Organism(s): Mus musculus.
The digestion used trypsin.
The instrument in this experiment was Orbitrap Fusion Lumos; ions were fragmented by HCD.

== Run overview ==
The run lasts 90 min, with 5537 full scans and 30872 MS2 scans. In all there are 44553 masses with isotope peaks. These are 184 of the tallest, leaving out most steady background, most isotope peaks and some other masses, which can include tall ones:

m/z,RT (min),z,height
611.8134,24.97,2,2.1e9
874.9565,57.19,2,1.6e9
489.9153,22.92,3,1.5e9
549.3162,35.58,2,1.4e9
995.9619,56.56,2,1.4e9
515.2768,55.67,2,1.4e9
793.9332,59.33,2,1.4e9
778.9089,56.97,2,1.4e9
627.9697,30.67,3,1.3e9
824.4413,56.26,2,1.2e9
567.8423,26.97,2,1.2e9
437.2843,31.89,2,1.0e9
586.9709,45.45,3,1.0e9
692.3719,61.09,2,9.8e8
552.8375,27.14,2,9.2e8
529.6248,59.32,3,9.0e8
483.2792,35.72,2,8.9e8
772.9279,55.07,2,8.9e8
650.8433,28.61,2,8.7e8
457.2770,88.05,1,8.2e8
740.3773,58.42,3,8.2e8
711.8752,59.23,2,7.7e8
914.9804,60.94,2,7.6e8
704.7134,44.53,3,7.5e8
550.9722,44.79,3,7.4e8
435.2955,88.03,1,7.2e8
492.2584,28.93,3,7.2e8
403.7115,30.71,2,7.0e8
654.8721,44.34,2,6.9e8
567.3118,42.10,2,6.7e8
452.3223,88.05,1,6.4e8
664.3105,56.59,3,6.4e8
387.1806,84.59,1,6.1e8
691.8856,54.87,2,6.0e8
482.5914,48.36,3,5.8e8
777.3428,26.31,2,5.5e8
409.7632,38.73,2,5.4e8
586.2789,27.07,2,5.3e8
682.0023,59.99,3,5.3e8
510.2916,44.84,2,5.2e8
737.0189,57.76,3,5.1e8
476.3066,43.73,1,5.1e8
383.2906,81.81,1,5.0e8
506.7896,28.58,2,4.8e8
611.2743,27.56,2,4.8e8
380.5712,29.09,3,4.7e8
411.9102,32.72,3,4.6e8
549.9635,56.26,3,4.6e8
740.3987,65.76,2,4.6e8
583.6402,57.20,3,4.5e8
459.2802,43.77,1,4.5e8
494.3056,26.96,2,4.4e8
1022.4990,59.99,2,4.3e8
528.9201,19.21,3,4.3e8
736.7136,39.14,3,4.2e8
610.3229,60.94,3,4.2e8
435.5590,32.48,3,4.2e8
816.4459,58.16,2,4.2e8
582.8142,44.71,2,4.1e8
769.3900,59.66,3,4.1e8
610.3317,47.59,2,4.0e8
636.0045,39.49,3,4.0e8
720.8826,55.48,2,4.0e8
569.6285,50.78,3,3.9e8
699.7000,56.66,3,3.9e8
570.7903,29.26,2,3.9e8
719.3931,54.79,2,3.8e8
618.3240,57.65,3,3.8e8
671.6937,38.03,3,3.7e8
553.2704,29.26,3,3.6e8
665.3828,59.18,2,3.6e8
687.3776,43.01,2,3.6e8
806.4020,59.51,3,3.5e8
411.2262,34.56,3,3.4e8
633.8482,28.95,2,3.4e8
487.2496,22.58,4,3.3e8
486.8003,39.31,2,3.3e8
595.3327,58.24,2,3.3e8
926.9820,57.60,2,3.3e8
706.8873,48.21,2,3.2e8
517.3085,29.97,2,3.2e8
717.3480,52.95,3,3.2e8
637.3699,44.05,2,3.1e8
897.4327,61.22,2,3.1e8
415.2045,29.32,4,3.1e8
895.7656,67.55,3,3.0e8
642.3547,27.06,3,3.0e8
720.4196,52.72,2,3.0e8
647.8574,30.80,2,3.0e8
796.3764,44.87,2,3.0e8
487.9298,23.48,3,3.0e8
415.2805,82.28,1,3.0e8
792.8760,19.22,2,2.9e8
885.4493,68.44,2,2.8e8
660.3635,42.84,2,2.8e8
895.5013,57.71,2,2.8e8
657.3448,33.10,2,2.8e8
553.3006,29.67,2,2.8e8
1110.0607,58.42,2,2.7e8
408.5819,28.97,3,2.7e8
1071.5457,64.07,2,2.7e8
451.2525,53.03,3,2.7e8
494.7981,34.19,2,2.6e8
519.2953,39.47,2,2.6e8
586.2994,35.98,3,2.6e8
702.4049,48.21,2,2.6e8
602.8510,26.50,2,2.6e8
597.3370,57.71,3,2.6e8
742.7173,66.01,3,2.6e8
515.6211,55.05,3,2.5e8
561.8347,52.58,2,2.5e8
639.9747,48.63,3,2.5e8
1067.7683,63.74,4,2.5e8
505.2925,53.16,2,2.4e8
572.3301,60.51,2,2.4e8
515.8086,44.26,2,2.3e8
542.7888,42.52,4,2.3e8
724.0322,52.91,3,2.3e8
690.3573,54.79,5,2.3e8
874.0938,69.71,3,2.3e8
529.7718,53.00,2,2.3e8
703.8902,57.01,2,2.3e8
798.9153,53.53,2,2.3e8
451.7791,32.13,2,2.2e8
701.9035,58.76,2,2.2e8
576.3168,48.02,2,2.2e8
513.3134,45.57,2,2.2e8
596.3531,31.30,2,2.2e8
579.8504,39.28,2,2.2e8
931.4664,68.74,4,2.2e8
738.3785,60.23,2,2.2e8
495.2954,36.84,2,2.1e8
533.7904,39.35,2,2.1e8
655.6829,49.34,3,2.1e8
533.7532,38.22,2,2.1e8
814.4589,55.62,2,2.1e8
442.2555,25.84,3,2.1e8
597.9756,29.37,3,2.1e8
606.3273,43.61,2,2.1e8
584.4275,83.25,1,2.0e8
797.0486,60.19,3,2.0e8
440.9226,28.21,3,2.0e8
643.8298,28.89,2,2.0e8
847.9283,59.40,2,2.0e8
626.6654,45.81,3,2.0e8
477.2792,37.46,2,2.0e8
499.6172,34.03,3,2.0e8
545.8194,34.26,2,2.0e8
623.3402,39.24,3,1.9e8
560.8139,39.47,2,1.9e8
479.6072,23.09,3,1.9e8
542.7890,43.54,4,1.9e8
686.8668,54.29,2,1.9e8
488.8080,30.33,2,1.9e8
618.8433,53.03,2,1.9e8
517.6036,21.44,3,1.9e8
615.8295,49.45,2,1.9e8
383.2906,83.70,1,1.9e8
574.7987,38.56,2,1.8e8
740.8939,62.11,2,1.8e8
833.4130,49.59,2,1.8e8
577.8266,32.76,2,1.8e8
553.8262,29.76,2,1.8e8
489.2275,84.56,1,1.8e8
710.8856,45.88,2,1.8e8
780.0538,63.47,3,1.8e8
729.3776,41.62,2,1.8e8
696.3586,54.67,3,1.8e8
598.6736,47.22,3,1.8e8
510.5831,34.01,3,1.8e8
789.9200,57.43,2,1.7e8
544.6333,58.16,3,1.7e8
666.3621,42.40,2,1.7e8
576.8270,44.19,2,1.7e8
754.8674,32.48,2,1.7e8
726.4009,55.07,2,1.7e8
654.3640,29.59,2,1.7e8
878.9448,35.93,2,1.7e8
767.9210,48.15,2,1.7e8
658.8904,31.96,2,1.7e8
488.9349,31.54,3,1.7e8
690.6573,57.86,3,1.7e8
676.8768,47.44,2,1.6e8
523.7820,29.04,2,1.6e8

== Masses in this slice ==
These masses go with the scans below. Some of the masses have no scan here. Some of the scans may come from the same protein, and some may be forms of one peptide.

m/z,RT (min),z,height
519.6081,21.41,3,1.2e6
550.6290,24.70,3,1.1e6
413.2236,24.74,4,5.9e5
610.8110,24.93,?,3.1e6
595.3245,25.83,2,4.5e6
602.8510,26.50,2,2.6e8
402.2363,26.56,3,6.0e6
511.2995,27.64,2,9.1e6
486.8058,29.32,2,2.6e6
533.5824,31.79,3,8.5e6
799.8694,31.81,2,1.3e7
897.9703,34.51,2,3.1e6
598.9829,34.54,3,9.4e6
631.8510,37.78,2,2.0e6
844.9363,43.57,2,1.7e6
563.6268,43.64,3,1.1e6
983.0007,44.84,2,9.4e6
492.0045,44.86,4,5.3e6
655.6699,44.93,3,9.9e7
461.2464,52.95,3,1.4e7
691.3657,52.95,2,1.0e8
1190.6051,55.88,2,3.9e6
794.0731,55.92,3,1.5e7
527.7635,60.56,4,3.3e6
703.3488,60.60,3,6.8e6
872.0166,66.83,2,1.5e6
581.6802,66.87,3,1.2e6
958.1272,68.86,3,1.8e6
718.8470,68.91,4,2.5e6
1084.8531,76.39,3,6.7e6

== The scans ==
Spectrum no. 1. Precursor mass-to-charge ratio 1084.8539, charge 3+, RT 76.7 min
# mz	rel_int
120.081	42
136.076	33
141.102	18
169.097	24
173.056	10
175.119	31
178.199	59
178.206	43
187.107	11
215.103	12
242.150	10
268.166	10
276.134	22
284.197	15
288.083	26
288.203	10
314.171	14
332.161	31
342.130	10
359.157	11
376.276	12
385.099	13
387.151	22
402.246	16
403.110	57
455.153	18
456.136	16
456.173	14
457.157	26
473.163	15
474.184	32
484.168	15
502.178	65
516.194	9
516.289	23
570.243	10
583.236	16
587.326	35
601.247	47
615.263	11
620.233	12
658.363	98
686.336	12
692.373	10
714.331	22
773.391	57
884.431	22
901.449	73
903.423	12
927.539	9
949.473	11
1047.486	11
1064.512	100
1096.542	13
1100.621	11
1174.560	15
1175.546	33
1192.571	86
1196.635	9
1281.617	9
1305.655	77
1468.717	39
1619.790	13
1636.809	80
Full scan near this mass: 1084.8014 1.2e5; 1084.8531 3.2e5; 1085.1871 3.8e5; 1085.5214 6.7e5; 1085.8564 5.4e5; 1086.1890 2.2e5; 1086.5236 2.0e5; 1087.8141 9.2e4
Identified fragments:
175.119,y(1)
288.203,y(2)
402.246,y(3)
516.289,y(4)
587.326,y(5)
658.363,y(6)
773.391,y(7)
901.449,y(8)
1064.512,y(9)
1192.571,y(10)
1305.655,y(11)
1468.717,y(12)
1636.809,y(14)
173.056,b(2)
288.083,b(3)
403.110,b(4)
502.178,b(5)
601.247,b(6)
714.331,b(7)
884.431,b(9)
1047.486,y(9)-NH3
1174.560,y(10)-H2O
1175.546,y(10)-NH3
1619.790,y(14)-NH3
385.099,b(4)-H2O
484.168,b(5)-H2O
583.236,b(6)-H2O
474.184,a(5)
686.336,a(7)
141.102,int PA-CO
169.097,int PA
187.107,int DV-CO
215.103,int DV
242.150,int LQ
276.134,int FQ
284.197,int IIG
314.171,int DVV
332.161,int PAY
387.151,int GDDV
120.081,immonium F
136.076,immonium Y
Candidate: DGDDVVIIGLFQGDGDPAYLQYQDAANNLR
Confidence in the match: 99%
From: Protein disulfide-isomerase A4 (Pdia4, P08003)

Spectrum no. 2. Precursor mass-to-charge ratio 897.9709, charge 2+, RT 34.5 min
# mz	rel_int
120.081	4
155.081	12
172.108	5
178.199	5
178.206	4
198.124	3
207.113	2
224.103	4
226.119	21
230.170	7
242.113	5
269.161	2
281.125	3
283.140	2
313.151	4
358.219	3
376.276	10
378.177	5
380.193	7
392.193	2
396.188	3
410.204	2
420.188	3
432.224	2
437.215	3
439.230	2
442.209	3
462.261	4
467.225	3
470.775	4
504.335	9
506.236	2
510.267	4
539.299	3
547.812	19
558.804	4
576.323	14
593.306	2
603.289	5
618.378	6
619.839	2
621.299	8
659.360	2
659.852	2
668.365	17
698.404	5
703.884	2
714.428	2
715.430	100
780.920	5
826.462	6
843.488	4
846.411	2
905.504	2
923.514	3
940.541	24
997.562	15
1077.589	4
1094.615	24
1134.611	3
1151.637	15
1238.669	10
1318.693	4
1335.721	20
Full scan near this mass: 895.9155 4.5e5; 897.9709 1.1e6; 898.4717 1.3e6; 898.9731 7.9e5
Identified fragments:
376.276,y(1)
504.335,y(2)
618.378,y(3)
715.430,y(4)
843.488,y(5)
940.541,y(6)
997.562,y(7)
1094.615,y(8)
547.812,y(8)^2
1151.637,y(9)
576.323,y(9)^2
1238.669,y(10)
619.839,y(10)^2
1335.721,y(11)
668.365,y(11)^2
703.884,y(12)^2
780.920,y(14)^2
698.404,y(4)-NH3
826.462,y(5)-NH3
923.514,y(6)-NH3
1077.589,y(8)-NH3
539.299,y(8)-NH3^2
1134.611,y(9)-NH3
1318.693,y(11)-NH3
659.360,y(11)-H2O^2
659.852,y(11)-NH3^2
442.209,b(5)-H2O
207.113,a(2)
155.081,int PG
198.124,int PQ-CO
224.103,int SPG-H2O
226.119,int PQ
242.113,int SPG
283.140,int GPQ
313.151,int SPGA
380.193,int PGPQ
396.188,int PSGPG
410.204,int PGAPS
437.215,int PQPN
467.225,int PGAPSG
120.081,immonium F
230.170,cleaved tag
Candidate: FSPGAPSGPGPQPNQK(tmt)
Confidence in the match: 99%
From: Zyxin (Zyx, Q62523)

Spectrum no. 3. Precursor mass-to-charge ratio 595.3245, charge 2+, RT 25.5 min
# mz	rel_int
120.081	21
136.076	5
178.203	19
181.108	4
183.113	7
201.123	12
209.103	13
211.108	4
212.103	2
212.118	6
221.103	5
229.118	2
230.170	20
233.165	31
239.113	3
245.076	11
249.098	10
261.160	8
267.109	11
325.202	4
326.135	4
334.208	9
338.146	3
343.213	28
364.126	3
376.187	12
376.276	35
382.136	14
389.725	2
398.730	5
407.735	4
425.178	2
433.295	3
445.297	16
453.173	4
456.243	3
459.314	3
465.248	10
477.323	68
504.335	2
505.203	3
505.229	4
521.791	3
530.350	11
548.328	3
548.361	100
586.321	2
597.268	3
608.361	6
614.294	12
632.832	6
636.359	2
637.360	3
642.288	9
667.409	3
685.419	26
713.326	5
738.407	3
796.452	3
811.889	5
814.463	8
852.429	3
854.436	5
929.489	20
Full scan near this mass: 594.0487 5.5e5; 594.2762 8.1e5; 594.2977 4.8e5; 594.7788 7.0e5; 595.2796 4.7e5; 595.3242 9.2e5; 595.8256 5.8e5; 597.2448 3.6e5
Identified fragments:
376.276,y(1)
477.323,y(2)
548.361,y(3)
685.419,y(4)
343.213,y(4)^2
814.463,y(5)
407.735,y(5)^2
929.489,y(6)
465.248,y(6)^2
521.791,y(7)^2
261.160,b(2)
376.187,b(3)
505.229,b(4)
642.288,b(5)
713.326,b(6)
459.314,y(2)-H2O
530.350,y(3)-H2O
667.409,y(4)-H2O
334.208,y(4)-H2O^2
796.452,y(5)-H2O
398.730,y(5)-H2O^2
456.243,y(6)-H2O^2
233.165,a(2)
614.294,a(5)
586.321,parent-H2O^2
181.108,int HA-CO
201.123,int ID-CO
209.103,int HA
229.118,int ID
239.113,int EH-CO
245.076,int DE
249.098,int EH-H2O
267.109,int EH
338.146,int EHA
364.126,int DEH-H2O
382.136,int DEH
453.173,int DEHA
120.081,immonium F
230.170,cleaved tag
Candidate: FIDEHATK(tmt)
Confidence in the match: 99%
From: Protein disulfide-isomerase A4 (Pdia4, P08003)

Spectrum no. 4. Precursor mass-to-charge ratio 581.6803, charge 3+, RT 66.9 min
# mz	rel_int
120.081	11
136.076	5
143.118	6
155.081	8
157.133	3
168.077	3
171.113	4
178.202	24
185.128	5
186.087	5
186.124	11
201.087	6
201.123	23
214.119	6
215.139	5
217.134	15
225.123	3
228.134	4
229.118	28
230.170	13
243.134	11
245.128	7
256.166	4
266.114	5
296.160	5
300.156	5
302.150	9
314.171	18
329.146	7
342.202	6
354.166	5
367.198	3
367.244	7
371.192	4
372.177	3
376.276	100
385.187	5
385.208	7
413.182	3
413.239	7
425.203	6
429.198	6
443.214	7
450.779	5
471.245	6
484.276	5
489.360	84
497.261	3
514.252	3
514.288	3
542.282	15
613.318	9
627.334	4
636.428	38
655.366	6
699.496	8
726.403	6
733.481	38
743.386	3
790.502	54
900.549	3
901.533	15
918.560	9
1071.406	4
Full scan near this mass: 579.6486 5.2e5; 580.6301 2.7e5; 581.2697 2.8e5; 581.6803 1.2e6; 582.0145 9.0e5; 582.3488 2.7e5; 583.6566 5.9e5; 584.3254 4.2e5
Identified fragments:
376.276,y(1)
489.360,y(2)
636.428,y(3)
733.481,y(4)
367.244,y(4)^2
790.502,y(5)
918.560,y(6)
229.118,b(2)
342.202,b(3)
471.245,b(4)
542.282,b(5)
655.366,b(6)
726.403,b(7)
901.533,y(6)-NH3
201.123,a(2)
514.288,a(5)
143.118,int AV-CO
155.081,int GP
157.133,int AI-CO
171.113,int AV
185.128,int AI
186.087,int QG
201.087,int EA
215.139,int EI-CO
217.134,int PF-CO
225.123,int EI-H2O
228.134,int VQ
243.134,int EI
245.128,int PF
256.166,int AIA
296.160,int IEA-H2O
302.150,int GPF
314.171,int IEA
354.166,int EIE-H2O
372.177,int EIE
385.208,int EAIA
443.214,int EIEA
120.081,immonium F
230.170,cleaved tag
Candidate: VEIEAIAVQGPFIK(tmt)
Confidence in the match: 99%
From: 2-iminobutanoate/2-iminopropanoate deaminase (Rida, P52760)

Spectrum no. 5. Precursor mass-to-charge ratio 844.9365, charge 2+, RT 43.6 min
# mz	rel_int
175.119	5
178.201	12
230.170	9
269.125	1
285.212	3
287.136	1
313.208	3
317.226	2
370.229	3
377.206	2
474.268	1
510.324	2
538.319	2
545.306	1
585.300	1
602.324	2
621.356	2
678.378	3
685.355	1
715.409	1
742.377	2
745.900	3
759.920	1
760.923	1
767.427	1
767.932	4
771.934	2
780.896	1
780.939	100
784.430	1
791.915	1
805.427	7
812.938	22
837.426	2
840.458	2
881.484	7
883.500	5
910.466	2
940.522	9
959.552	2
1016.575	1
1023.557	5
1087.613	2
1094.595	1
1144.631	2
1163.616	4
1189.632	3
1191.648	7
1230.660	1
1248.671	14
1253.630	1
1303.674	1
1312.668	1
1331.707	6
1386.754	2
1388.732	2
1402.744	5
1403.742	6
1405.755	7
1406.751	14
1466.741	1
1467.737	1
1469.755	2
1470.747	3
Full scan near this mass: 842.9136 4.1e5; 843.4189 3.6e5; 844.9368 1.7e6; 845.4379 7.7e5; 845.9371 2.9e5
Identified fragments:
175.119,y(1)
474.268,y(4)
545.306,y(5)
715.409,y(7)
883.500,y(9)
940.522,y(10)
1312.668,y(14)
377.206,b(1)
287.136,y(2)-NH3
585.300,y(6)-NH3
1023.557,y(11)-CH4SO
1094.595,y(12)-CH4SO
1191.648,y(13)-CH4SO
1248.671,y(14)-CH4SO
370.229,b(2)-CH4SO
538.319,b(4)-CH4SO
685.355,b(5)-CH4SO
742.377,b(6)-CH4SO
910.466,b(8)-CH4SO
812.938,parent-CH4SO^2
230.170,cleaved tag
Candidate: (tmt)-M(ox)GPAM(ox)GPALGAGIER
Confidence in the match: 90%
From: Heterogeneous nuclear ribonucleoprotein M (Hnrnpm, Q9D0E1)

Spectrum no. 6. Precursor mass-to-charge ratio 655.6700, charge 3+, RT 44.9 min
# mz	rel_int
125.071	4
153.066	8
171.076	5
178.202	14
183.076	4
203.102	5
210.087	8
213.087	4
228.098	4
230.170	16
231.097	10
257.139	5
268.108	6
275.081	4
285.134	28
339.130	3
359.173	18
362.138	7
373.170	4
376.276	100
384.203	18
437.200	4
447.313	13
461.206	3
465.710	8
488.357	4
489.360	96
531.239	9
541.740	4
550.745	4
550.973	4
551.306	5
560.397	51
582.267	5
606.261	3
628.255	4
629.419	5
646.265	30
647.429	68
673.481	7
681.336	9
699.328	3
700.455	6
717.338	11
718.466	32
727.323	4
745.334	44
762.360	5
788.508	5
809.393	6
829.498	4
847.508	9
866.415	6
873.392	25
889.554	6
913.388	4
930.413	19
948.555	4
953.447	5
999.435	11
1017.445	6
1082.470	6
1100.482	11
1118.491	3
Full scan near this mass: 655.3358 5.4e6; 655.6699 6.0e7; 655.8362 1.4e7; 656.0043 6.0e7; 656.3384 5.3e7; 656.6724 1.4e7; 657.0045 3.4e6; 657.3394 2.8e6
Identified fragments:
376.276,y(1)
489.360,y(2)
560.397,y(3)
647.429,y(4)
718.466,y(5)
847.508,y(6)
948.555,y(7)
285.134,b(2)
384.203,b(3)
531.239,b(4)
646.265,b(5)
745.334,b(6)
373.170,b(6)^2
873.392,b(7)
437.200,b(7)^2
930.413,b(8)
465.710,b(8)^2
1017.445,b(9)
1118.491,b(10)
629.419,y(4)-H2O
700.455,y(5)-H2O
829.498,y(6)-H2O
582.267,b(5)-CH4SO
628.255,b(5)-H2O
681.336,b(6)-CH4SO
727.323,b(6)-H2O
809.393,b(7)-CH4SO
866.415,b(8)-CH4SO
913.388,b(8)-NH3
953.447,b(9)-CH4SO
999.435,b(9)-H2O
1100.482,b(10)-H2O
550.745,b(10)-H2O^2
257.139,a(2)
717.338,a(6)
203.102,int TE-CO
213.087,int TE-H2O
231.097,int TE
362.138,int VM(ox)D
461.206,int VM(ox)DV
230.170,cleaved tag
Candidate: FHVM(ox)DVQGSTEASAIK(tmt)
Confidence in the match: 99%
From: Protein disulfide-isomerase A4 (Pdia4, P08003)

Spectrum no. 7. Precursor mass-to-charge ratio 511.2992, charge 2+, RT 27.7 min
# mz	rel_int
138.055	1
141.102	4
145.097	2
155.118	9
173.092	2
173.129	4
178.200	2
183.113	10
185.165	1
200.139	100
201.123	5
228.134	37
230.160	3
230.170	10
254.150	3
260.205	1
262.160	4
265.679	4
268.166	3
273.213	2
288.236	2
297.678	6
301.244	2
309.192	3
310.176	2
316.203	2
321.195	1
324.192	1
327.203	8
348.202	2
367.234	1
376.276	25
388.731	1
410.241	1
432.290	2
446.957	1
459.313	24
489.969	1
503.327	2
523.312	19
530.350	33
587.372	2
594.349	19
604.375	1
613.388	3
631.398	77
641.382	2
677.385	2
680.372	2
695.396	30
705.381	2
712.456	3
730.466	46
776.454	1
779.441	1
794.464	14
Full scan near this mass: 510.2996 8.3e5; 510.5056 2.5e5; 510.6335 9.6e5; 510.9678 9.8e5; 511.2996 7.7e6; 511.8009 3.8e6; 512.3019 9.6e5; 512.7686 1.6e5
Identified fragments:
376.276,y(1)
523.312,y(2)
594.349,y(3)
695.396,y(4)
348.202,y(4)^2
794.464,y(5)
228.134,b(2)
327.203,b(3)
459.313,y(2)-CH4SO
530.350,y(3)-CH4SO
631.398,y(4)-CH4SO
677.385,y(4)-H2O
316.203,y(4)-CH4SO^2
730.466,y(5)-CH4SO
776.454,y(5)-H2O
388.731,y(5)-H2O^2
309.192,b(3)-H2O
310.176,b(3)-NH3
410.241,b(4)-H2O
200.139,a(2)
145.097,int TA-CO
173.092,int TA
173.129,int VT-CO
183.113,int VT-H2O
201.123,int VT
230.170,cleaved tag
Candidate: NIVTAM(ox)K(tmt)
Confidence in the match: 99%
From: Flavin reductase (NADPH) (Blvrb, Q923D2)

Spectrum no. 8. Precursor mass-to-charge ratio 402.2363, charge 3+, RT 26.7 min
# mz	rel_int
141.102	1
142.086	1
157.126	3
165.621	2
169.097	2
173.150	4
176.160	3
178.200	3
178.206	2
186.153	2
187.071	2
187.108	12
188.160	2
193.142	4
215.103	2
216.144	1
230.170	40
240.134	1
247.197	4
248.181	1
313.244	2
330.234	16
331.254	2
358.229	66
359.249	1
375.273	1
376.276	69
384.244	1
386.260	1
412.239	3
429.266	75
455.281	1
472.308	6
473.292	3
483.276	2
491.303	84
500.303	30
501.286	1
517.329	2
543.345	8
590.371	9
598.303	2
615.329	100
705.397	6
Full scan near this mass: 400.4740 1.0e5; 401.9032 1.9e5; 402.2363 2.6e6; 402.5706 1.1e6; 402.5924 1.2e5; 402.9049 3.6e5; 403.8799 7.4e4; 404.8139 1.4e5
Identified fragments:
376.276,y(1)
491.303,y(2)
590.371,y(3)
705.397,y(4)
358.229,b(1)
429.266,b(2)
500.303,b(3)
615.329,b(4)
359.249,y(1)-NH3
473.292,y(2)-H2O
412.239,b(2)-NH3
483.276,b(3)-NH3
598.303,b(4)-NH3
330.234,a(1)
472.308,a(3)
187.071,int AD
187.108,int DV-CO
215.103,int DV
230.170,cleaved tag
Candidate: (tmt)-QAADVDK(tmt)
Confidence in the match: 99%
From: Flavin reductase (NADPH) (Blvrb, Q923D2)

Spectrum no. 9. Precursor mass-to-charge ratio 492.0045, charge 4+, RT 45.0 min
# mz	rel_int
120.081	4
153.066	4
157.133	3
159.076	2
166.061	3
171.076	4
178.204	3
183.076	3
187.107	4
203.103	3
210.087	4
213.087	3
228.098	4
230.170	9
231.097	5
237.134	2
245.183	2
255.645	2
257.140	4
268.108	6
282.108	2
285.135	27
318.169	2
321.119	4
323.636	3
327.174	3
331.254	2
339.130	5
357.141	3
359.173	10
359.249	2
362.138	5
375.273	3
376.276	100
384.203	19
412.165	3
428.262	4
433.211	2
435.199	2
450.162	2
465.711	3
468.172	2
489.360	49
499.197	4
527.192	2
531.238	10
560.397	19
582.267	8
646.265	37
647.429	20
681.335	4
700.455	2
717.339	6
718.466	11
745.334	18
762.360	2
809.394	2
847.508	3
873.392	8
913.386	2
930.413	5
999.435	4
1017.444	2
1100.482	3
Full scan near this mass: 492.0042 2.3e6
Same neutral mass as scan 6, at another charge and at about the same time. The peaks in common include scan 6's b(8)^2, b(9), y(1), y(2), y(3), y(4), y(5) and y(6).
Identified fragments:
376.276,y(1)
489.360,y(2)
245.183,y(2)^2
560.397,y(3)
647.429,y(4)
718.466,y(5)
847.508,y(6)
285.135,b(2)
384.203,b(3)
531.238,b(4)
646.265,b(5)
323.636,b(5)^2
745.334,b(6)
873.392,b(7)
930.413,b(8)
465.711,b(8)^2
1017.444,b(9)
359.249,y(1)-NH3
700.455,y(5)-H2O
582.267,b(5)-CH4SO
681.335,b(6)-CH4SO
809.394,b(7)-CH4SO
913.386,b(8)-NH3
999.435,b(9)-H2O
1100.482,b(10)-H2O
257.140,a(2)
717.339,a(6)
159.076,int AS
203.103,int TE-CO
213.087,int TE-H2O
231.097,int TE
237.134,int HV
362.138,int VM(ox)D
499.197,int HVM(ox)D
120.081,immonium F
230.170,cleaved tag
Candidate: FHVM(ox)DVQGSTEASAIK(tmt)
Confidence in the match: 99%
From: Protein disulfide-isomerase A4 (Pdia4, P08003)

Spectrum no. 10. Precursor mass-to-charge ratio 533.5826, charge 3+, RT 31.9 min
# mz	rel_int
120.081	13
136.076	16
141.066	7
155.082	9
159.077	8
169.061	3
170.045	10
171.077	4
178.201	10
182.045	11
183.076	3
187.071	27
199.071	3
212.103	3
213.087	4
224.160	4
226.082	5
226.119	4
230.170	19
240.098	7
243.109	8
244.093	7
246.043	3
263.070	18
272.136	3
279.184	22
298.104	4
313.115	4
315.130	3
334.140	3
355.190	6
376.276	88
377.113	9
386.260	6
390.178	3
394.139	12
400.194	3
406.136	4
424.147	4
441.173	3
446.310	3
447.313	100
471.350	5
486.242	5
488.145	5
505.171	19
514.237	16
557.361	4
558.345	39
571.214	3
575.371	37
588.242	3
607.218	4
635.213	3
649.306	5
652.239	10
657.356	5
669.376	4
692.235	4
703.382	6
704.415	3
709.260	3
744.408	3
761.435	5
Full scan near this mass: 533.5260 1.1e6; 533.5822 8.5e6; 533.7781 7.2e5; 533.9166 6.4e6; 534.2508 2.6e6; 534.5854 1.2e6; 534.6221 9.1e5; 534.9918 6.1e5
Identified fragments:
376.276,y(1)
447.313,y(2)
224.160,y(2)^2
575.371,y(3)
704.415,y(4)
761.435,y(5)
263.070,b(2)
377.113,b(3)
505.171,b(4)
652.239,b(5)
709.260,b(6)
557.361,y(3)-H2O
558.345,y(3)-NH3
744.408,y(5)-NH3
199.071,b(2)-CH4SO
313.115,b(3)-CH4SO
441.173,b(4)-CH4SO
488.145,b(4)-NH3
588.242,b(5)-CH4SO
635.213,b(5)-NH3
692.235,b(6)-NH3
159.077,int GE-CO
169.061,int GE-H2O
187.071,int GE
226.082,int GEG-H2O
243.109,int NQ
244.093,int GEG
315.130,int GEQ
334.140,int FGE
390.178,int NQF
120.081,immonium F
230.170,cleaved tag
Candidate: DM(ox)NQFGEGEQAK(tmt)
Confidence in the match: 99%
From: Vigilin (Hdlbp, Q8VDJ3)

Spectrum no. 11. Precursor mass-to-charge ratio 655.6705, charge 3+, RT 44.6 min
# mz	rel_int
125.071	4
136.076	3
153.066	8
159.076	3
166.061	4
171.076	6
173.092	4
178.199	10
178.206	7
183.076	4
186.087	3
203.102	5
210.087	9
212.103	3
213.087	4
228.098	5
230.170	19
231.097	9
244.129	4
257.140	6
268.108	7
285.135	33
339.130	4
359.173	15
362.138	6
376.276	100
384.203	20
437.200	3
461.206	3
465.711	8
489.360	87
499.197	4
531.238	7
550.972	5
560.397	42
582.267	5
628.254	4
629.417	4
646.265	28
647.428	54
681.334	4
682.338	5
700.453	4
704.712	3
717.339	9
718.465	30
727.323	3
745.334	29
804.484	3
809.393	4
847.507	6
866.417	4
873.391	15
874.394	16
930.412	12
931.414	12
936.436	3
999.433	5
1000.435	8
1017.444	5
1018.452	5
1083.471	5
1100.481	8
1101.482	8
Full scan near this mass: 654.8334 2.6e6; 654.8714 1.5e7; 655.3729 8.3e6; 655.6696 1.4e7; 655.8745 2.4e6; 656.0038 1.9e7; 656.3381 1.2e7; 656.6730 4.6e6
Same neutral mass as scan 9, in a different charge state and at about the same time. Recurring here: that scan's b(8)^2, b(9), y(1), y(2), y(3), y(4), y(5) and y(6).
Identified fragments:
376.276,y(1)
489.360,y(2)
560.397,y(3)
647.428,y(4)
718.465,y(5)
847.507,y(6)
285.135,b(2)
384.203,b(3)
531.238,b(4)
646.265,b(5)
745.334,b(6)
873.391,b(7)
437.200,b(7)^2
930.412,b(8)
465.711,b(8)^2
1017.444,b(9)
629.417,y(4)-H2O
700.453,y(5)-H2O
582.267,b(5)-CH4SO
628.254,b(5)-H2O
681.334,b(6)-CH4SO
727.323,b(6)-H2O
809.393,b(7)-CH4SO
866.417,b(8)-CH4SO
999.433,b(9)-H2O
1100.481,b(10)-H2O
257.140,a(2)
717.339,a(6)
159.076,int AS
186.087,int QG
203.102,int TE-CO
213.087,int TE-H2O
231.097,int TE
362.138,int VM(ox)D
461.206,int VM(ox)DV
499.197,int HVM(ox)D
230.170,cleaved tag
874.394,b(7) 13C
931.414,b(8) 13C
1018.452,b(9) 13C
1101.482,b(10)-H2O 13C
Candidate: FHVM(ox)DVQGSTEASAIK(tmt)
Confidence in the match: 99%
From: Protein disulfide-isomerase A4 (Pdia4, P08003)

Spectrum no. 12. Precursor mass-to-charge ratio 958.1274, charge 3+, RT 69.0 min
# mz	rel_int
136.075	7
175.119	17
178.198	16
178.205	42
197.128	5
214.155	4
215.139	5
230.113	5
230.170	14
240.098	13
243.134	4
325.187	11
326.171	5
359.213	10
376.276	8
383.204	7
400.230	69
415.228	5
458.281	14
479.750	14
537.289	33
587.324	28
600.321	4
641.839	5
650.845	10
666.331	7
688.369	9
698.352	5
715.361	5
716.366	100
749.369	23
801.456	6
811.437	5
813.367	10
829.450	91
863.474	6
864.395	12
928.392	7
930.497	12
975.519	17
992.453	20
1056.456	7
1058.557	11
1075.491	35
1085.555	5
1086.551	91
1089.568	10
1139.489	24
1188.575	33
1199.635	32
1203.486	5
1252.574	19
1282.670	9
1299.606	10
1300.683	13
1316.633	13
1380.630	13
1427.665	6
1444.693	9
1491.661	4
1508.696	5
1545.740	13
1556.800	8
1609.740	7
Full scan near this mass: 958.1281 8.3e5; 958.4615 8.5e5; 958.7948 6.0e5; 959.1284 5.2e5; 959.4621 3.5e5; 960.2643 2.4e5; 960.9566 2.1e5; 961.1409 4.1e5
Identified fragments:
175.119,y(1)
400.230,y(3)
537.289,y(4)
666.331,y(5)
813.367,y(6)
928.392,y(7)
1056.456,y(8)
1203.486,y(9)
359.213,b(1)
458.281,b(2)
587.324,b(3)
716.366,b(4)
829.450,b(5)
1086.551,b(7)
1199.635,b(8)
1300.683,b(9)
1556.800,b(11)
383.204,y(3)-NH3
749.369,y(6)-CH4SO
864.395,y(7)-CH4SO
992.453,y(8)-CH4SO
1139.489,y(9)-CH4SO
1252.574,y(10)-CH4SO
1380.630,y(11)-CH4SO
1508.696,y(12)-CH4SO
1609.740,y(13)-CH4SO
698.352,b(4)-H2O
811.437,b(5)-H2O
1282.670,b(9)-H2O
688.369,a(4)
801.456,a(5)
1058.557,a(7)
197.128,int LT-H2O
215.139,int LT
230.113,int TQ
243.134,int EL
230.170,cleaved tag
Candidate: (tmt)-EVEELEQLTQQLM(ox)QDM(ox)EHPQR
Confidence in the match: 99%
From: Zyxin (Zyx, Q62523)

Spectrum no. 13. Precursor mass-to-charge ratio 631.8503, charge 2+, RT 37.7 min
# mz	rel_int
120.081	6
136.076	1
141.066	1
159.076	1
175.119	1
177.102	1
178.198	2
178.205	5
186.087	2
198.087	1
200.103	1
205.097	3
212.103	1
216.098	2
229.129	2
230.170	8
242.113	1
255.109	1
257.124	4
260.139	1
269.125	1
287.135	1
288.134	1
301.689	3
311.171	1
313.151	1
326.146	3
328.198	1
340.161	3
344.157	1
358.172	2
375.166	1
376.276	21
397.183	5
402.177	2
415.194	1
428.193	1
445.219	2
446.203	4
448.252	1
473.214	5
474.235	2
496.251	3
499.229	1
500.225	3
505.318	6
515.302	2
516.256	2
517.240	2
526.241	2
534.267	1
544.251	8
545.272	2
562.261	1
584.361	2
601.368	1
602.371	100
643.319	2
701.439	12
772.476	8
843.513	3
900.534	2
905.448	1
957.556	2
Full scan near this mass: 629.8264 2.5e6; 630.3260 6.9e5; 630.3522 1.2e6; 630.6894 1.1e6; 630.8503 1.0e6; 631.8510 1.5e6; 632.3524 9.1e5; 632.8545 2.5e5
Identified fragments:
376.276,y(1)
505.318,y(2)
602.371,y(3)
701.439,y(4)
772.476,y(5)
843.513,y(6)
900.534,y(7)
957.556,y(8)
205.097,b(2)
562.261,b(7)
584.361,y(3)-H2O
288.134,b(3)-H2O
402.177,b(5)-H2O
473.214,b(6)-H2O
544.251,b(7)-H2O
643.319,b(8)-H2O
177.102,a(2)
534.267,a(7)
141.066,int GT-H2O
159.076,int GT
186.087,int GGA
198.087,int GTG-H2O
200.103,int GAA
216.098,int GTG
257.124,int GGAA
287.135,int TGGA
120.081,immonium F
230.170,cleaved tag
Candidate: FGTGGAAVPEK(tmt)
Confidence in the match: 99%
From: Elongin-A (Eloa, Q8CB77)

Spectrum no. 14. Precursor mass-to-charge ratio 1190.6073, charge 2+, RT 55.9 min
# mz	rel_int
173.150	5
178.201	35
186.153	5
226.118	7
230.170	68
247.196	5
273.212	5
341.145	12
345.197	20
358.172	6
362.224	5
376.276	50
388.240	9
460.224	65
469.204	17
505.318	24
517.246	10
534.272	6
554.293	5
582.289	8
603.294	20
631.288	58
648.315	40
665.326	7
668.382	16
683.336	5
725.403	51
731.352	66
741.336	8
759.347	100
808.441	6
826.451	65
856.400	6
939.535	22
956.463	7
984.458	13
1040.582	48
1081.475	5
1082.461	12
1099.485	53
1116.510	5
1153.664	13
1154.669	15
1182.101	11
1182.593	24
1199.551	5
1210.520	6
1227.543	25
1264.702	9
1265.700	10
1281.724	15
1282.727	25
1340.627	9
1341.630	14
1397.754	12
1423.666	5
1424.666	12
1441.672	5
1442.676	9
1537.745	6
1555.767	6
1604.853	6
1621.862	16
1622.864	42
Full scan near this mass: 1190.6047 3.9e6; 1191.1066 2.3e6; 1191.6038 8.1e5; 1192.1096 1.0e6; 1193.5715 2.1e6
Identified fragments:
376.276,y(1)
505.318,y(2)
668.382,y(3)
725.403,y(4)
826.451,y(5)
939.535,y(6)
1040.582,y(7)
1153.664,y(8)
1281.724,y(9)
1621.862,y(12)
345.197,b(1)
460.224,b(2)
517.246,b(3)
631.288,b(4)
759.347,b(5)
856.400,b(6)
984.458,b(7)
1099.485,b(8)
1227.543,b(9)
1340.627,b(10)
1441.672,b(11)
808.441,y(5)-H2O
1264.702,y(9)-NH3
741.336,b(5)-H2O
1081.475,b(8)-H2O
1082.461,b(8)-NH3
1210.520,b(9)-NH3
1423.666,b(11)-H2O
1537.745,b(12)-NH3
603.294,a(4)
731.352,a(5)
956.463,a(7)
1199.551,a(9)
1182.101,parent-NH3^2
226.118,int QP
341.145,int PQD
469.204,int QPQD
582.289,int PQDQI
683.336,int PQDQIT
230.170,cleaved tag
1154.669,y(8) 13C
1182.593,parent-NH3^2 13C
1265.700,y(9)-NH3 13C
1341.630,b(10) 13C
1442.676,b(11) 13C
Candidate: (tmt)-DDGNQPQDQITITGYEK(tmt)
Confidence in the match: 99%
From: Vigilin (Hdlbp, Q8VDJ3)

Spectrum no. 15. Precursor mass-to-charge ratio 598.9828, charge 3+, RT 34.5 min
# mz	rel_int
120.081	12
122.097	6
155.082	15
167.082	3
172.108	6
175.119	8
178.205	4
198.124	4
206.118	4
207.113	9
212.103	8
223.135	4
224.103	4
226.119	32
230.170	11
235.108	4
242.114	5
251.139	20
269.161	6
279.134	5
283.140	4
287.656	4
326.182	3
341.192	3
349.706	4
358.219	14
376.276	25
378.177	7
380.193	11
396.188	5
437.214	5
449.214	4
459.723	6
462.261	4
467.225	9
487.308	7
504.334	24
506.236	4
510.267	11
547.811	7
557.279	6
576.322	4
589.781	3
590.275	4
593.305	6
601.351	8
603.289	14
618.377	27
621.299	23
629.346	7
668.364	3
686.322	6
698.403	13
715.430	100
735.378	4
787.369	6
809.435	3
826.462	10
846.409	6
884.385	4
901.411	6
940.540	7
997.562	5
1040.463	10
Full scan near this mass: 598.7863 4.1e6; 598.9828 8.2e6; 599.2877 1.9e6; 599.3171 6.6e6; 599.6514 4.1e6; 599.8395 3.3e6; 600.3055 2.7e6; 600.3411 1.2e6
Same neutral mass as scan 2, in a different charge state and at about the same time. The peaks in common include scan 2's y(2), y(3), y(4), y(6), y(7), y(8)^2, y(9)^2 and y(11)^2.
Identified fragments:
376.276,y(1)
504.334,y(2)
618.377,y(3)
715.430,y(4)
358.219,y(4)^2
940.540,y(6)
997.562,y(7)
547.811,y(8)^2
576.322,y(9)^2
668.364,y(11)^2
235.108,b(2)
487.308,y(2)-NH3
601.351,y(3)-NH3
698.403,y(4)-NH3
349.706,y(4)-NH3^2
826.462,y(5)-NH3
462.261,y(6)-NH3^2
207.113,a(2)
593.305,parent-NH3^3
155.082,int PG
198.124,int PQ-CO
212.103,int PN
224.103,int SPG-H2O
226.119,int PQ
242.114,int SPG
283.140,int GPQ
380.193,int PGPQ
396.188,int PSGPG
437.214,int PQPN
467.225,int PGAPSG
120.081,immonium F
230.170,cleaved tag
Candidate: FSPGAPSGPGPQPNQK(tmt)
Confidence in the match: 99%
From: Zyxin (Zyx, Q62523)

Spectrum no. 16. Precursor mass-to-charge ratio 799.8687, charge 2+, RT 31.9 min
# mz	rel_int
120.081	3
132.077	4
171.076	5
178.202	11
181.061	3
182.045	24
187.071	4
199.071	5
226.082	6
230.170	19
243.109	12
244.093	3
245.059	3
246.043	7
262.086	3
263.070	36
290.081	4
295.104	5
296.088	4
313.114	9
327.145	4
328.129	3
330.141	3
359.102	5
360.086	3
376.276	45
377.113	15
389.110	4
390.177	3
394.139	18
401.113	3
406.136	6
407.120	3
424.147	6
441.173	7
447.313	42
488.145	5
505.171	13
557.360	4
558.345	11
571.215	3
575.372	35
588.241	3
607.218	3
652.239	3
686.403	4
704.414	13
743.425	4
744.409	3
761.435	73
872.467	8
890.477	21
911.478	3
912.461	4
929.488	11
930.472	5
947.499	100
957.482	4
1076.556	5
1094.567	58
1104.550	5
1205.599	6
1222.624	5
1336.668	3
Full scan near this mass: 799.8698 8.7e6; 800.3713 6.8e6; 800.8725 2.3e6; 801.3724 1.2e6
The same neutral mass as scan 10, at another charge and at about the same time. The peaks in common include that scan's b(3), b(4), b(5), y(1), y(2), y(3), y(4) and y(5).
Identified fragments:
376.276,y(1)
447.313,y(2)
575.372,y(3)
704.414,y(4)
761.435,y(5)
890.477,y(6)
947.499,y(7)
1094.567,y(8)
1222.624,y(9)
1336.668,y(10)
263.070,b(2)
377.113,b(3)
505.171,b(4)
652.239,b(5)
557.360,y(3)-H2O
558.345,y(3)-NH3
686.403,y(4)-H2O
743.425,y(5)-H2O
744.409,y(5)-NH3
872.467,y(6)-H2O
929.488,y(7)-H2O
930.472,y(7)-NH3
1076.556,y(8)-H2O
1205.599,y(9)-NH3
199.071,b(2)-CH4SO
245.059,b(2)-H2O
313.114,b(3)-CH4SO
359.102,b(3)-H2O
360.086,b(3)-NH3
441.173,b(4)-CH4SO
488.145,b(4)-NH3
588.241,b(5)-CH4SO
187.071,int GE
226.082,int GEG-H2O
243.109,int NQ
244.093,int GEG
262.086,int M(ox)N
390.177,int NQF
120.081,immonium F
230.170,cleaved tag
Candidate: DM(ox)NQFGEGEQAK(tmt)
Confidence in the match: 99%
From: Vigilin (Hdlbp, Q8VDJ3)

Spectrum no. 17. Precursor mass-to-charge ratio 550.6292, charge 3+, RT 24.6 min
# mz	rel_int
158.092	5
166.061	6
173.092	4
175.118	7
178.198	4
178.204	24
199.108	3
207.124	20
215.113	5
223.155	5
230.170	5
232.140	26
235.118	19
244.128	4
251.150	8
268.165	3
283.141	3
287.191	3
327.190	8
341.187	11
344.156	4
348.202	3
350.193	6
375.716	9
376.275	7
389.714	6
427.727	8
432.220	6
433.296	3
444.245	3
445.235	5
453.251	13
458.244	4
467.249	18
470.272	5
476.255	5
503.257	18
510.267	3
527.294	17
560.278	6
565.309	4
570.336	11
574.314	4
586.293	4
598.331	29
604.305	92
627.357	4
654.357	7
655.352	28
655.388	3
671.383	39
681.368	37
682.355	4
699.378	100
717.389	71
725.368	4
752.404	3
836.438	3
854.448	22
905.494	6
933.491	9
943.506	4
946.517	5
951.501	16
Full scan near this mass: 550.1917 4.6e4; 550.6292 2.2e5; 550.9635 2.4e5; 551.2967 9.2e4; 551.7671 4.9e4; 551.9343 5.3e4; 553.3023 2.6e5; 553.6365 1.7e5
Identified fragments:
175.118,y(1)
232.140,y(2)
432.220,y(4)
503.257,y(5)
604.305,y(6)
717.389,y(7)
854.448,y(8)
427.727,y(8)^2
951.501,y(9)
476.255,y(9)^2
470.272,b(4)
527.294,b(5)
598.331,b(6)
699.378,b(7)
350.193,b(7)^2
933.491,b(9)
467.249,b(9)^2
574.314,b(11)^2
158.092,y(1)-NH3
215.113,y(2)-NH3
344.156,y(3)-NH3
586.293,y(6)-H2O
836.438,y(8)-H2O
510.267,b(5)-NH3
681.368,b(7)-H2O
682.355,b(7)-NH3
341.187,b(7)-H2O^2
389.714,b(8)-H2O^2
458.244,b(9)-H2O^2
565.309,b(11)-H2O^2
570.336,a(6)
671.383,a(7)
905.494,a(9)
173.092,int AT
199.108,int TP
207.124,int PH-CO
223.155,int HI-CO
235.118,int PH
244.128,int TAA
251.150,int HI
348.202,int PHI
Candidate: REIAGATPHITAAEGR
Confidence in the match: 99%
From: MICOS complex subunit Mic60 (Immt, Q8CAQ8)

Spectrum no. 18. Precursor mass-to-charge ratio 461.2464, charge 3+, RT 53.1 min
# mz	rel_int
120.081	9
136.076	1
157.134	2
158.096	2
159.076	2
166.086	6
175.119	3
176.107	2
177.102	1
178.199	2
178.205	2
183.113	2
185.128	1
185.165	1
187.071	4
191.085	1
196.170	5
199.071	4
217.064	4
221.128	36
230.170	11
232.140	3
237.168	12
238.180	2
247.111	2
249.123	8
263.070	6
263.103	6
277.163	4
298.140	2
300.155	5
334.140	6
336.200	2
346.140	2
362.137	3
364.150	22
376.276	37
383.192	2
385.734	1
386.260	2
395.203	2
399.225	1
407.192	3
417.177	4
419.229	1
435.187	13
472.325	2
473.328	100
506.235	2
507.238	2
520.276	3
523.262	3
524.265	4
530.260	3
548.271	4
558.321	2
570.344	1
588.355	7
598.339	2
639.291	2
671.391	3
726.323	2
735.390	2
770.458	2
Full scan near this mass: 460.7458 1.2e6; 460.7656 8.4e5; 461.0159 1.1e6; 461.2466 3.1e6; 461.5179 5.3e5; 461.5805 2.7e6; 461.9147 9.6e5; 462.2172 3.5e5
Identified fragments:
376.276,y(1)
473.328,y(2)
237.168,y(2)^2
588.355,y(3)
735.390,y(4)
249.123,b(2)
364.150,b(3)
435.187,b(4)
548.271,b(5)
570.344,y(3)-H2O
671.391,y(4)-CH4SO
770.458,y(5)-CH4SO
346.140,b(3)-H2O
417.177,b(4)-H2O
530.260,b(5)-H2O
221.128,a(2)
407.192,a(4)
520.276,a(5)
157.134,int AI-CO
159.076,int DA-CO
185.128,int AI
187.071,int DA
247.111,int VM(ox)
263.070,int M(ox)D
263.103,int FD
300.155,int DAI
334.140,int FDA
362.137,int VM(ox)D
399.225,int DAIV
120.081,immonium F
230.170,cleaved tag
Candidate: TFDAIVM(ox)DPK(tmt)
Confidence in the match: 99%
From: Protein disulfide-isomerase A4 (Pdia4, P08003)

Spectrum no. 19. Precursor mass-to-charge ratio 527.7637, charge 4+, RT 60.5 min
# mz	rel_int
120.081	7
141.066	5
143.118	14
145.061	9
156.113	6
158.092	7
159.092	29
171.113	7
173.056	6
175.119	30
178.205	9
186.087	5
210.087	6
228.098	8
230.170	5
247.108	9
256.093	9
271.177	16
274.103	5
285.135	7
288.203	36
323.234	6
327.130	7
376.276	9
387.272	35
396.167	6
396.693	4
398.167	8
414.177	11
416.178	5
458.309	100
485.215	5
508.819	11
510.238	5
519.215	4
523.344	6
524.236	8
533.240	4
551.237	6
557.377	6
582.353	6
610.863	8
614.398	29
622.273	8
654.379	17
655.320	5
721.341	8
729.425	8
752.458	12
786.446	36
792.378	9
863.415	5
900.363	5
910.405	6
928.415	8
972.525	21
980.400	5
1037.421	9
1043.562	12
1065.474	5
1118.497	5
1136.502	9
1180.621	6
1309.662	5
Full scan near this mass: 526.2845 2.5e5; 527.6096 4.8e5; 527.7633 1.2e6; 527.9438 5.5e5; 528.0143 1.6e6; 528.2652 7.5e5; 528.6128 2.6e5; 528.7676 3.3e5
Identified fragments:
175.119,y(1)
288.203,y(2)
387.272,y(3)
458.309,y(4)
557.377,y(5)
614.398,y(6)
729.425,y(7)
786.446,y(8)
972.525,y(9)
1043.562,y(10)
1180.621,y(11)
1309.662,y(12)
173.056,b(2)
274.103,b(3)
416.178,b(5)
928.415,b(9)
1065.474,b(10)
533.240,b(10)^2
1136.502,b(11)
158.092,y(1)-NH3
271.177,y(2)-NH3
256.093,b(3)-H2O
327.130,b(4)-H2O
398.167,b(5)-H2O
910.405,b(9)-H2O
524.236,b(10)-H2O^2
1118.497,b(11)-H2O
145.061,a(2)
143.118,int AV-CO
171.113,int AV
285.135,int HF
396.167,int HFE-H2O
414.177,int HFE
485.215,int FEHA
551.237,int HFEH
120.081,immonium F
159.092,immonium W
Candidate: DGTAAVHFEHAWGDGVAVLR
Confidence in the match: 99%
From: Carnitine O-palmitoyltransferase 2, mitochondrial (Cpt2, P52825)

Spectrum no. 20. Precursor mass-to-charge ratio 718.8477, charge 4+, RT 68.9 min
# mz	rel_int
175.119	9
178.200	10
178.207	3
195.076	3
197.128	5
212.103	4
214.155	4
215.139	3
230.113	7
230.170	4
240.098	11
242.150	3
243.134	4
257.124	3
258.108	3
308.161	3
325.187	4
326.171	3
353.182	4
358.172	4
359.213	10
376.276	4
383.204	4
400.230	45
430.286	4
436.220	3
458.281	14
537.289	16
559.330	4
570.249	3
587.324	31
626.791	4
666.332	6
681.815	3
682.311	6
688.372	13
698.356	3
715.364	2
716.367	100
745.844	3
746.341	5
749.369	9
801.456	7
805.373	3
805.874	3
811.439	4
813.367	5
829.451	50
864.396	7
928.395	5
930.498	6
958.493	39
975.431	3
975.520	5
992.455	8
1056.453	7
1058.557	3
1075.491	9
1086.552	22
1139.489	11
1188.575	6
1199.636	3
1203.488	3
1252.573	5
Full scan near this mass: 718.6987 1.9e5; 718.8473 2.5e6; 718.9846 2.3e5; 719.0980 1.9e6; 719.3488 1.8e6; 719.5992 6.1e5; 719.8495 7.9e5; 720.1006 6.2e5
The same neutral mass as scan 12, at another charge and at about the same time. Shared peaks include that scan's y(1), y(3), y(4), y(5), y(6), y(7), y(8) and y(9).
Identified fragments:
175.119,y(1)
400.230,y(3)
537.289,y(4)
666.332,y(5)
813.367,y(6)
928.395,y(7)
1056.453,y(8)
1203.488,y(9)
359.213,b(1)
458.281,b(2)
587.324,b(3)
716.367,b(4)
829.451,b(5)
958.493,b(6)
1086.552,b(7)
1199.636,b(8)
383.204,y(3)-NH3
749.369,y(6)-CH4SO
864.396,y(7)-CH4SO
992.455,y(8)-CH4SO
1139.489,y(9)-CH4SO
1252.573,y(10)-CH4SO
698.356,b(4)-H2O
811.439,b(5)-H2O
430.286,a(2)
559.330,a(3)
688.372,a(4)
801.456,a(5)
930.498,a(6)
1058.557,a(7)
197.128,int LT-H2O
212.103,int TQ-H2O
214.155,int QL-CO
215.139,int LT
230.113,int TQ
240.098,int EQ-H2O
242.150,int QL
243.134,int EL
257.124,int QQ
258.108,int EQ
358.172,int TQQ
230.170,cleaved tag
Candidate: (tmt)-EVEELEQLTQQLM(ox)QDM(ox)EHPQR
Confidence in the match: 99%
From: Zyxin (Zyx, Q62523)

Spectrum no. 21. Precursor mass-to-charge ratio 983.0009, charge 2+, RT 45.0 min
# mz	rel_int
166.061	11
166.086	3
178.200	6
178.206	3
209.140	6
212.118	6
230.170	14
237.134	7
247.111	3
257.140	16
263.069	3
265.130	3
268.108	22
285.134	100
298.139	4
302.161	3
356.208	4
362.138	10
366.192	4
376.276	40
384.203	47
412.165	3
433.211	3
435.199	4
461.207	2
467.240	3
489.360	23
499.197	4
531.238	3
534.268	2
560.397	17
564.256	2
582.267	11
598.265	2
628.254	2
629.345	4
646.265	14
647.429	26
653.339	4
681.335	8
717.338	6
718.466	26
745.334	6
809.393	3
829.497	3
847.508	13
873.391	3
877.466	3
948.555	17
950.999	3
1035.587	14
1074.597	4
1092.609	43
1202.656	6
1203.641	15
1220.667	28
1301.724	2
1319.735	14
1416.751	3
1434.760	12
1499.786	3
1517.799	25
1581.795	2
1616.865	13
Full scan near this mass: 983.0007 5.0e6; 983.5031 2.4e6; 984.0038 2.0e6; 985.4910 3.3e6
Same neutral mass as scan 6, in a different charge state and at about the same time. The peaks in common include scan 6's b(7), y(1), y(2), y(3), y(4), y(5), y(6) and y(7).
Identified fragments:
376.276,y(1)
489.360,y(2)
560.397,y(3)
647.429,y(4)
718.466,y(5)
847.508,y(6)
948.555,y(7)
1035.587,y(8)
1092.609,y(9)
1220.667,y(10)
1319.735,y(11)
1434.760,y(12)
1581.795,y(13)
285.134,b(2)
384.203,b(3)
531.238,b(4)
646.265,b(5)
745.334,b(6)
873.391,b(7)
829.497,y(6)-H2O
1074.597,y(9)-H2O
1202.656,y(10)-H2O
1203.641,y(10)-NH3
1301.724,y(11)-H2O
1416.751,y(12)-H2O
1517.799,y(13)-CH4SO
1616.865,y(14)-CH4SO
366.192,b(3)-H2O
467.240,b(4)-CH4SO
582.267,b(5)-CH4SO
628.254,b(5)-H2O
681.335,b(6)-CH4SO
809.393,b(7)-CH4SO
257.140,a(2)
356.208,a(3)
717.338,a(6)
950.999,parent-CH4SO^2
209.140,int HV-CO
237.134,int HV
247.111,int VM(ox)
263.069,int M(ox)D
362.138,int VM(ox)D
461.207,int VM(ox)DV
499.197,int HVM(ox)D
230.170,cleaved tag
Candidate: FHVM(ox)DVQGSTEASAIK(tmt)
Confidence in the match: 99%
From: Protein disulfide-isomerase A4 (Pdia4, P08003)

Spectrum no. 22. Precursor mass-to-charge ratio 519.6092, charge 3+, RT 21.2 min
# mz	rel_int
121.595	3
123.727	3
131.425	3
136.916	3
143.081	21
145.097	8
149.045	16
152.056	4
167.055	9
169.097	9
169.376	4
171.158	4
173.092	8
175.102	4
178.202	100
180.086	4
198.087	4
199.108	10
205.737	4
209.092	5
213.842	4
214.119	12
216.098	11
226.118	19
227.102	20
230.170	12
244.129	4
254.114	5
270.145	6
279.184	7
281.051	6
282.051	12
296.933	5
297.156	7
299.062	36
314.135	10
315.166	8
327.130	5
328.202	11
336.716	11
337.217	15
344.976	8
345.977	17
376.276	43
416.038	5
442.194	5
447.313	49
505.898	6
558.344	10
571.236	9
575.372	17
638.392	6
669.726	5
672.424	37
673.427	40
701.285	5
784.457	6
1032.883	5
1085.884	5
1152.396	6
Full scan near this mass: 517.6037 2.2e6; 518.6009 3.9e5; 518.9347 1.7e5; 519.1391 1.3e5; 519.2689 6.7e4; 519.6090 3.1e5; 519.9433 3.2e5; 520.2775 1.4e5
Identified fragments:
376.276,y(1)
447.313,y(2)
575.372,y(3)
672.424,y(4)
336.716,y(4)^2
143.081,b(2)
214.119,b(3)
315.166,b(4)
558.344,y(3)-NH3
328.202,y(4)-NH3^2
297.156,b(4)-H2O
226.118,int AAT-H2O
244.129,int AAT
270.145,int ATP
314.135,int PES
442.194,int PESQ
571.236,int PESQE
230.170,cleaved tag
Candidate: AAATPESQEPQAK(tmt)
Confidence in the match: 99%
From: MARCKS-related protein (Marcksl1, P28667)

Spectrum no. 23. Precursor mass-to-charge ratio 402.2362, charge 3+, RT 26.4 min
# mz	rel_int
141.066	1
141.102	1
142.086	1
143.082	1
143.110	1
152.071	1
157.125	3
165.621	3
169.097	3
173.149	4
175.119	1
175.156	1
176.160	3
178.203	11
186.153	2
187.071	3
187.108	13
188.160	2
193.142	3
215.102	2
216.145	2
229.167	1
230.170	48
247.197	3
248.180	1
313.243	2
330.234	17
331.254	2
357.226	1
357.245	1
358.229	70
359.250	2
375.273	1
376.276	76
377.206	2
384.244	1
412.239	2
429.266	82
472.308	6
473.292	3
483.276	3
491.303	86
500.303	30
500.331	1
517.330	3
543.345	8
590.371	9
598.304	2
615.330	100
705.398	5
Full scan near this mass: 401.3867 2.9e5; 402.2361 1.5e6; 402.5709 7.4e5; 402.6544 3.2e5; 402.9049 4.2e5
Same precursor as scan 8 and at about the same time. The peaks in common include scan 8's b(1), b(2), b(3), b(4), y(1), y(2), y(3) and y(4).
Identified fragments:
376.276,y(1)
491.303,y(2)
590.371,y(3)
705.398,y(4)
358.229,b(1)
429.266,b(2)
500.303,b(3)
615.330,b(4)
359.250,y(1)-NH3
473.292,y(2)-H2O
412.239,b(2)-NH3
483.276,b(3)-NH3
598.304,b(4)-NH3
330.234,a(1)
472.308,a(3)
143.082,int AA
187.071,int AD
187.108,int DV-CO
215.102,int DV
230.170,cleaved tag
Candidate: (tmt)-QAADVDK(tmt)
Confidence in the match: 99%
From: Flavin reductase (NADPH) (Blvrb, Q923D2)

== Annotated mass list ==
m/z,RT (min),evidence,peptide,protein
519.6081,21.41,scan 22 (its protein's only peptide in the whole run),AAATPESQEPQAK(tmt),Marcksl1 (rests on one peptide)
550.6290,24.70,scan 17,REIAGATPHITAAEGR,Immt
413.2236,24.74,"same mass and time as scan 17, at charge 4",REIAGATPHITAAEGR,Immt
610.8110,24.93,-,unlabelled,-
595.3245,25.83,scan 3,FIDEHATK(tmt),Pdia4
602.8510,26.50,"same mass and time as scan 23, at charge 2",(tmt)-QAADVDK(tmt),Blvrb
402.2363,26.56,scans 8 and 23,(tmt)-QAADVDK(tmt),Blvrb
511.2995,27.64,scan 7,NIVTAM(ox)K(tmt),Blvrb
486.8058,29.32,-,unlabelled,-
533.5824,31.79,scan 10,DM(ox)NQFGEGEQAK(tmt),Hdlbp
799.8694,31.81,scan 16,DM(ox)NQFGEGEQAK(tmt),Hdlbp
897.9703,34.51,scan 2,FSPGAPSGPGPQPNQK(tmt),Zyx
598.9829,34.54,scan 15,FSPGAPSGPGPQPNQK(tmt),Zyx
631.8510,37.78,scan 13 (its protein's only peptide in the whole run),FGTGGAAVPEK(tmt),Eloa (rests on one peptide)
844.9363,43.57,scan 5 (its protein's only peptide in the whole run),(tmt)-M(ox)GPAM(ox)GPALGAGIER,Hnrnpm (rests on one peptide)
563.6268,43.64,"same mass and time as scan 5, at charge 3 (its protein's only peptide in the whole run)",(tmt)-M(ox)GPAM(ox)GPALGAGIER,Hnrnpm (rests on one peptide)
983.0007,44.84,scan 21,FHVM(ox)DVQGSTEASAIK(tmt),Pdia4
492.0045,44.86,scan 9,FHVM(ox)DVQGSTEASAIK(tmt),Pdia4
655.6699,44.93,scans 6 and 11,FHVM(ox)DVQGSTEASAIK(tmt),Pdia4
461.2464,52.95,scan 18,TFDAIVM(ox)DPK(tmt),Pdia4
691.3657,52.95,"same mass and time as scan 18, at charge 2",TFDAIVM(ox)DPK(tmt),Pdia4
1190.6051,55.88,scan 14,(tmt)-DDGNQPQDQITITGYEK(tmt),Hdlbp
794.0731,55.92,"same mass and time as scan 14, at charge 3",(tmt)-DDGNQPQDQITITGYEK(tmt),Hdlbp
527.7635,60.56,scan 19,DGTAAVHFEHAWGDGVAVLR,Cpt2
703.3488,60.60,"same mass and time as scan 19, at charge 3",DGTAAVHFEHAWGDGVAVLR,Cpt2
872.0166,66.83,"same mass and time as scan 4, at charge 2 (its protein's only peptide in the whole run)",VEIEAIAVQGPFIK(tmt),Rida (rests on one peptide)
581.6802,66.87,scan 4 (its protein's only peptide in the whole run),VEIEAIAVQGPFIK(tmt),Rida (rests on one peptide)
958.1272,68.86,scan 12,(tmt)-EVEELEQLTQQLM(ox)QDM(ox)EHPQR,Zyx
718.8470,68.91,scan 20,(tmt)-EVEELEQLTQQLM(ox)QDM(ox)EHPQR,Zyx
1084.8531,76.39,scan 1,DGDDVVIIGLFQGDGDPAYLQYQDAANNLR,Pdia4

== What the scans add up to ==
- Scans 1, 3, 6, 9, 11, 18 and 21: 4 peptides of Protein disulfide-isomerase A4 (Pdia4, P08003). These scans cover residues 295-324, 364-379, 527-536 and 623-630 of its 638 residues.
- Scans 2, 12, 15 and 20: 2 peptides of Zyxin (Zyx, Q62523). These scans cover residues 271-286 and 347-367 of its 564 residues.
- Scans 7, 8 and 23: 2 peptides of Flavin reductase (NADPH) (Blvrb, Q923D2). These scans cover residues 57-63 and 93-99 of its 206 residues.
- Scans 10, 14 and 16: 2 peptides of Vigilin (Hdlbp, Q8VDJ3). These scans cover residues 91-102 and 1092-1108 of its 1268 residues.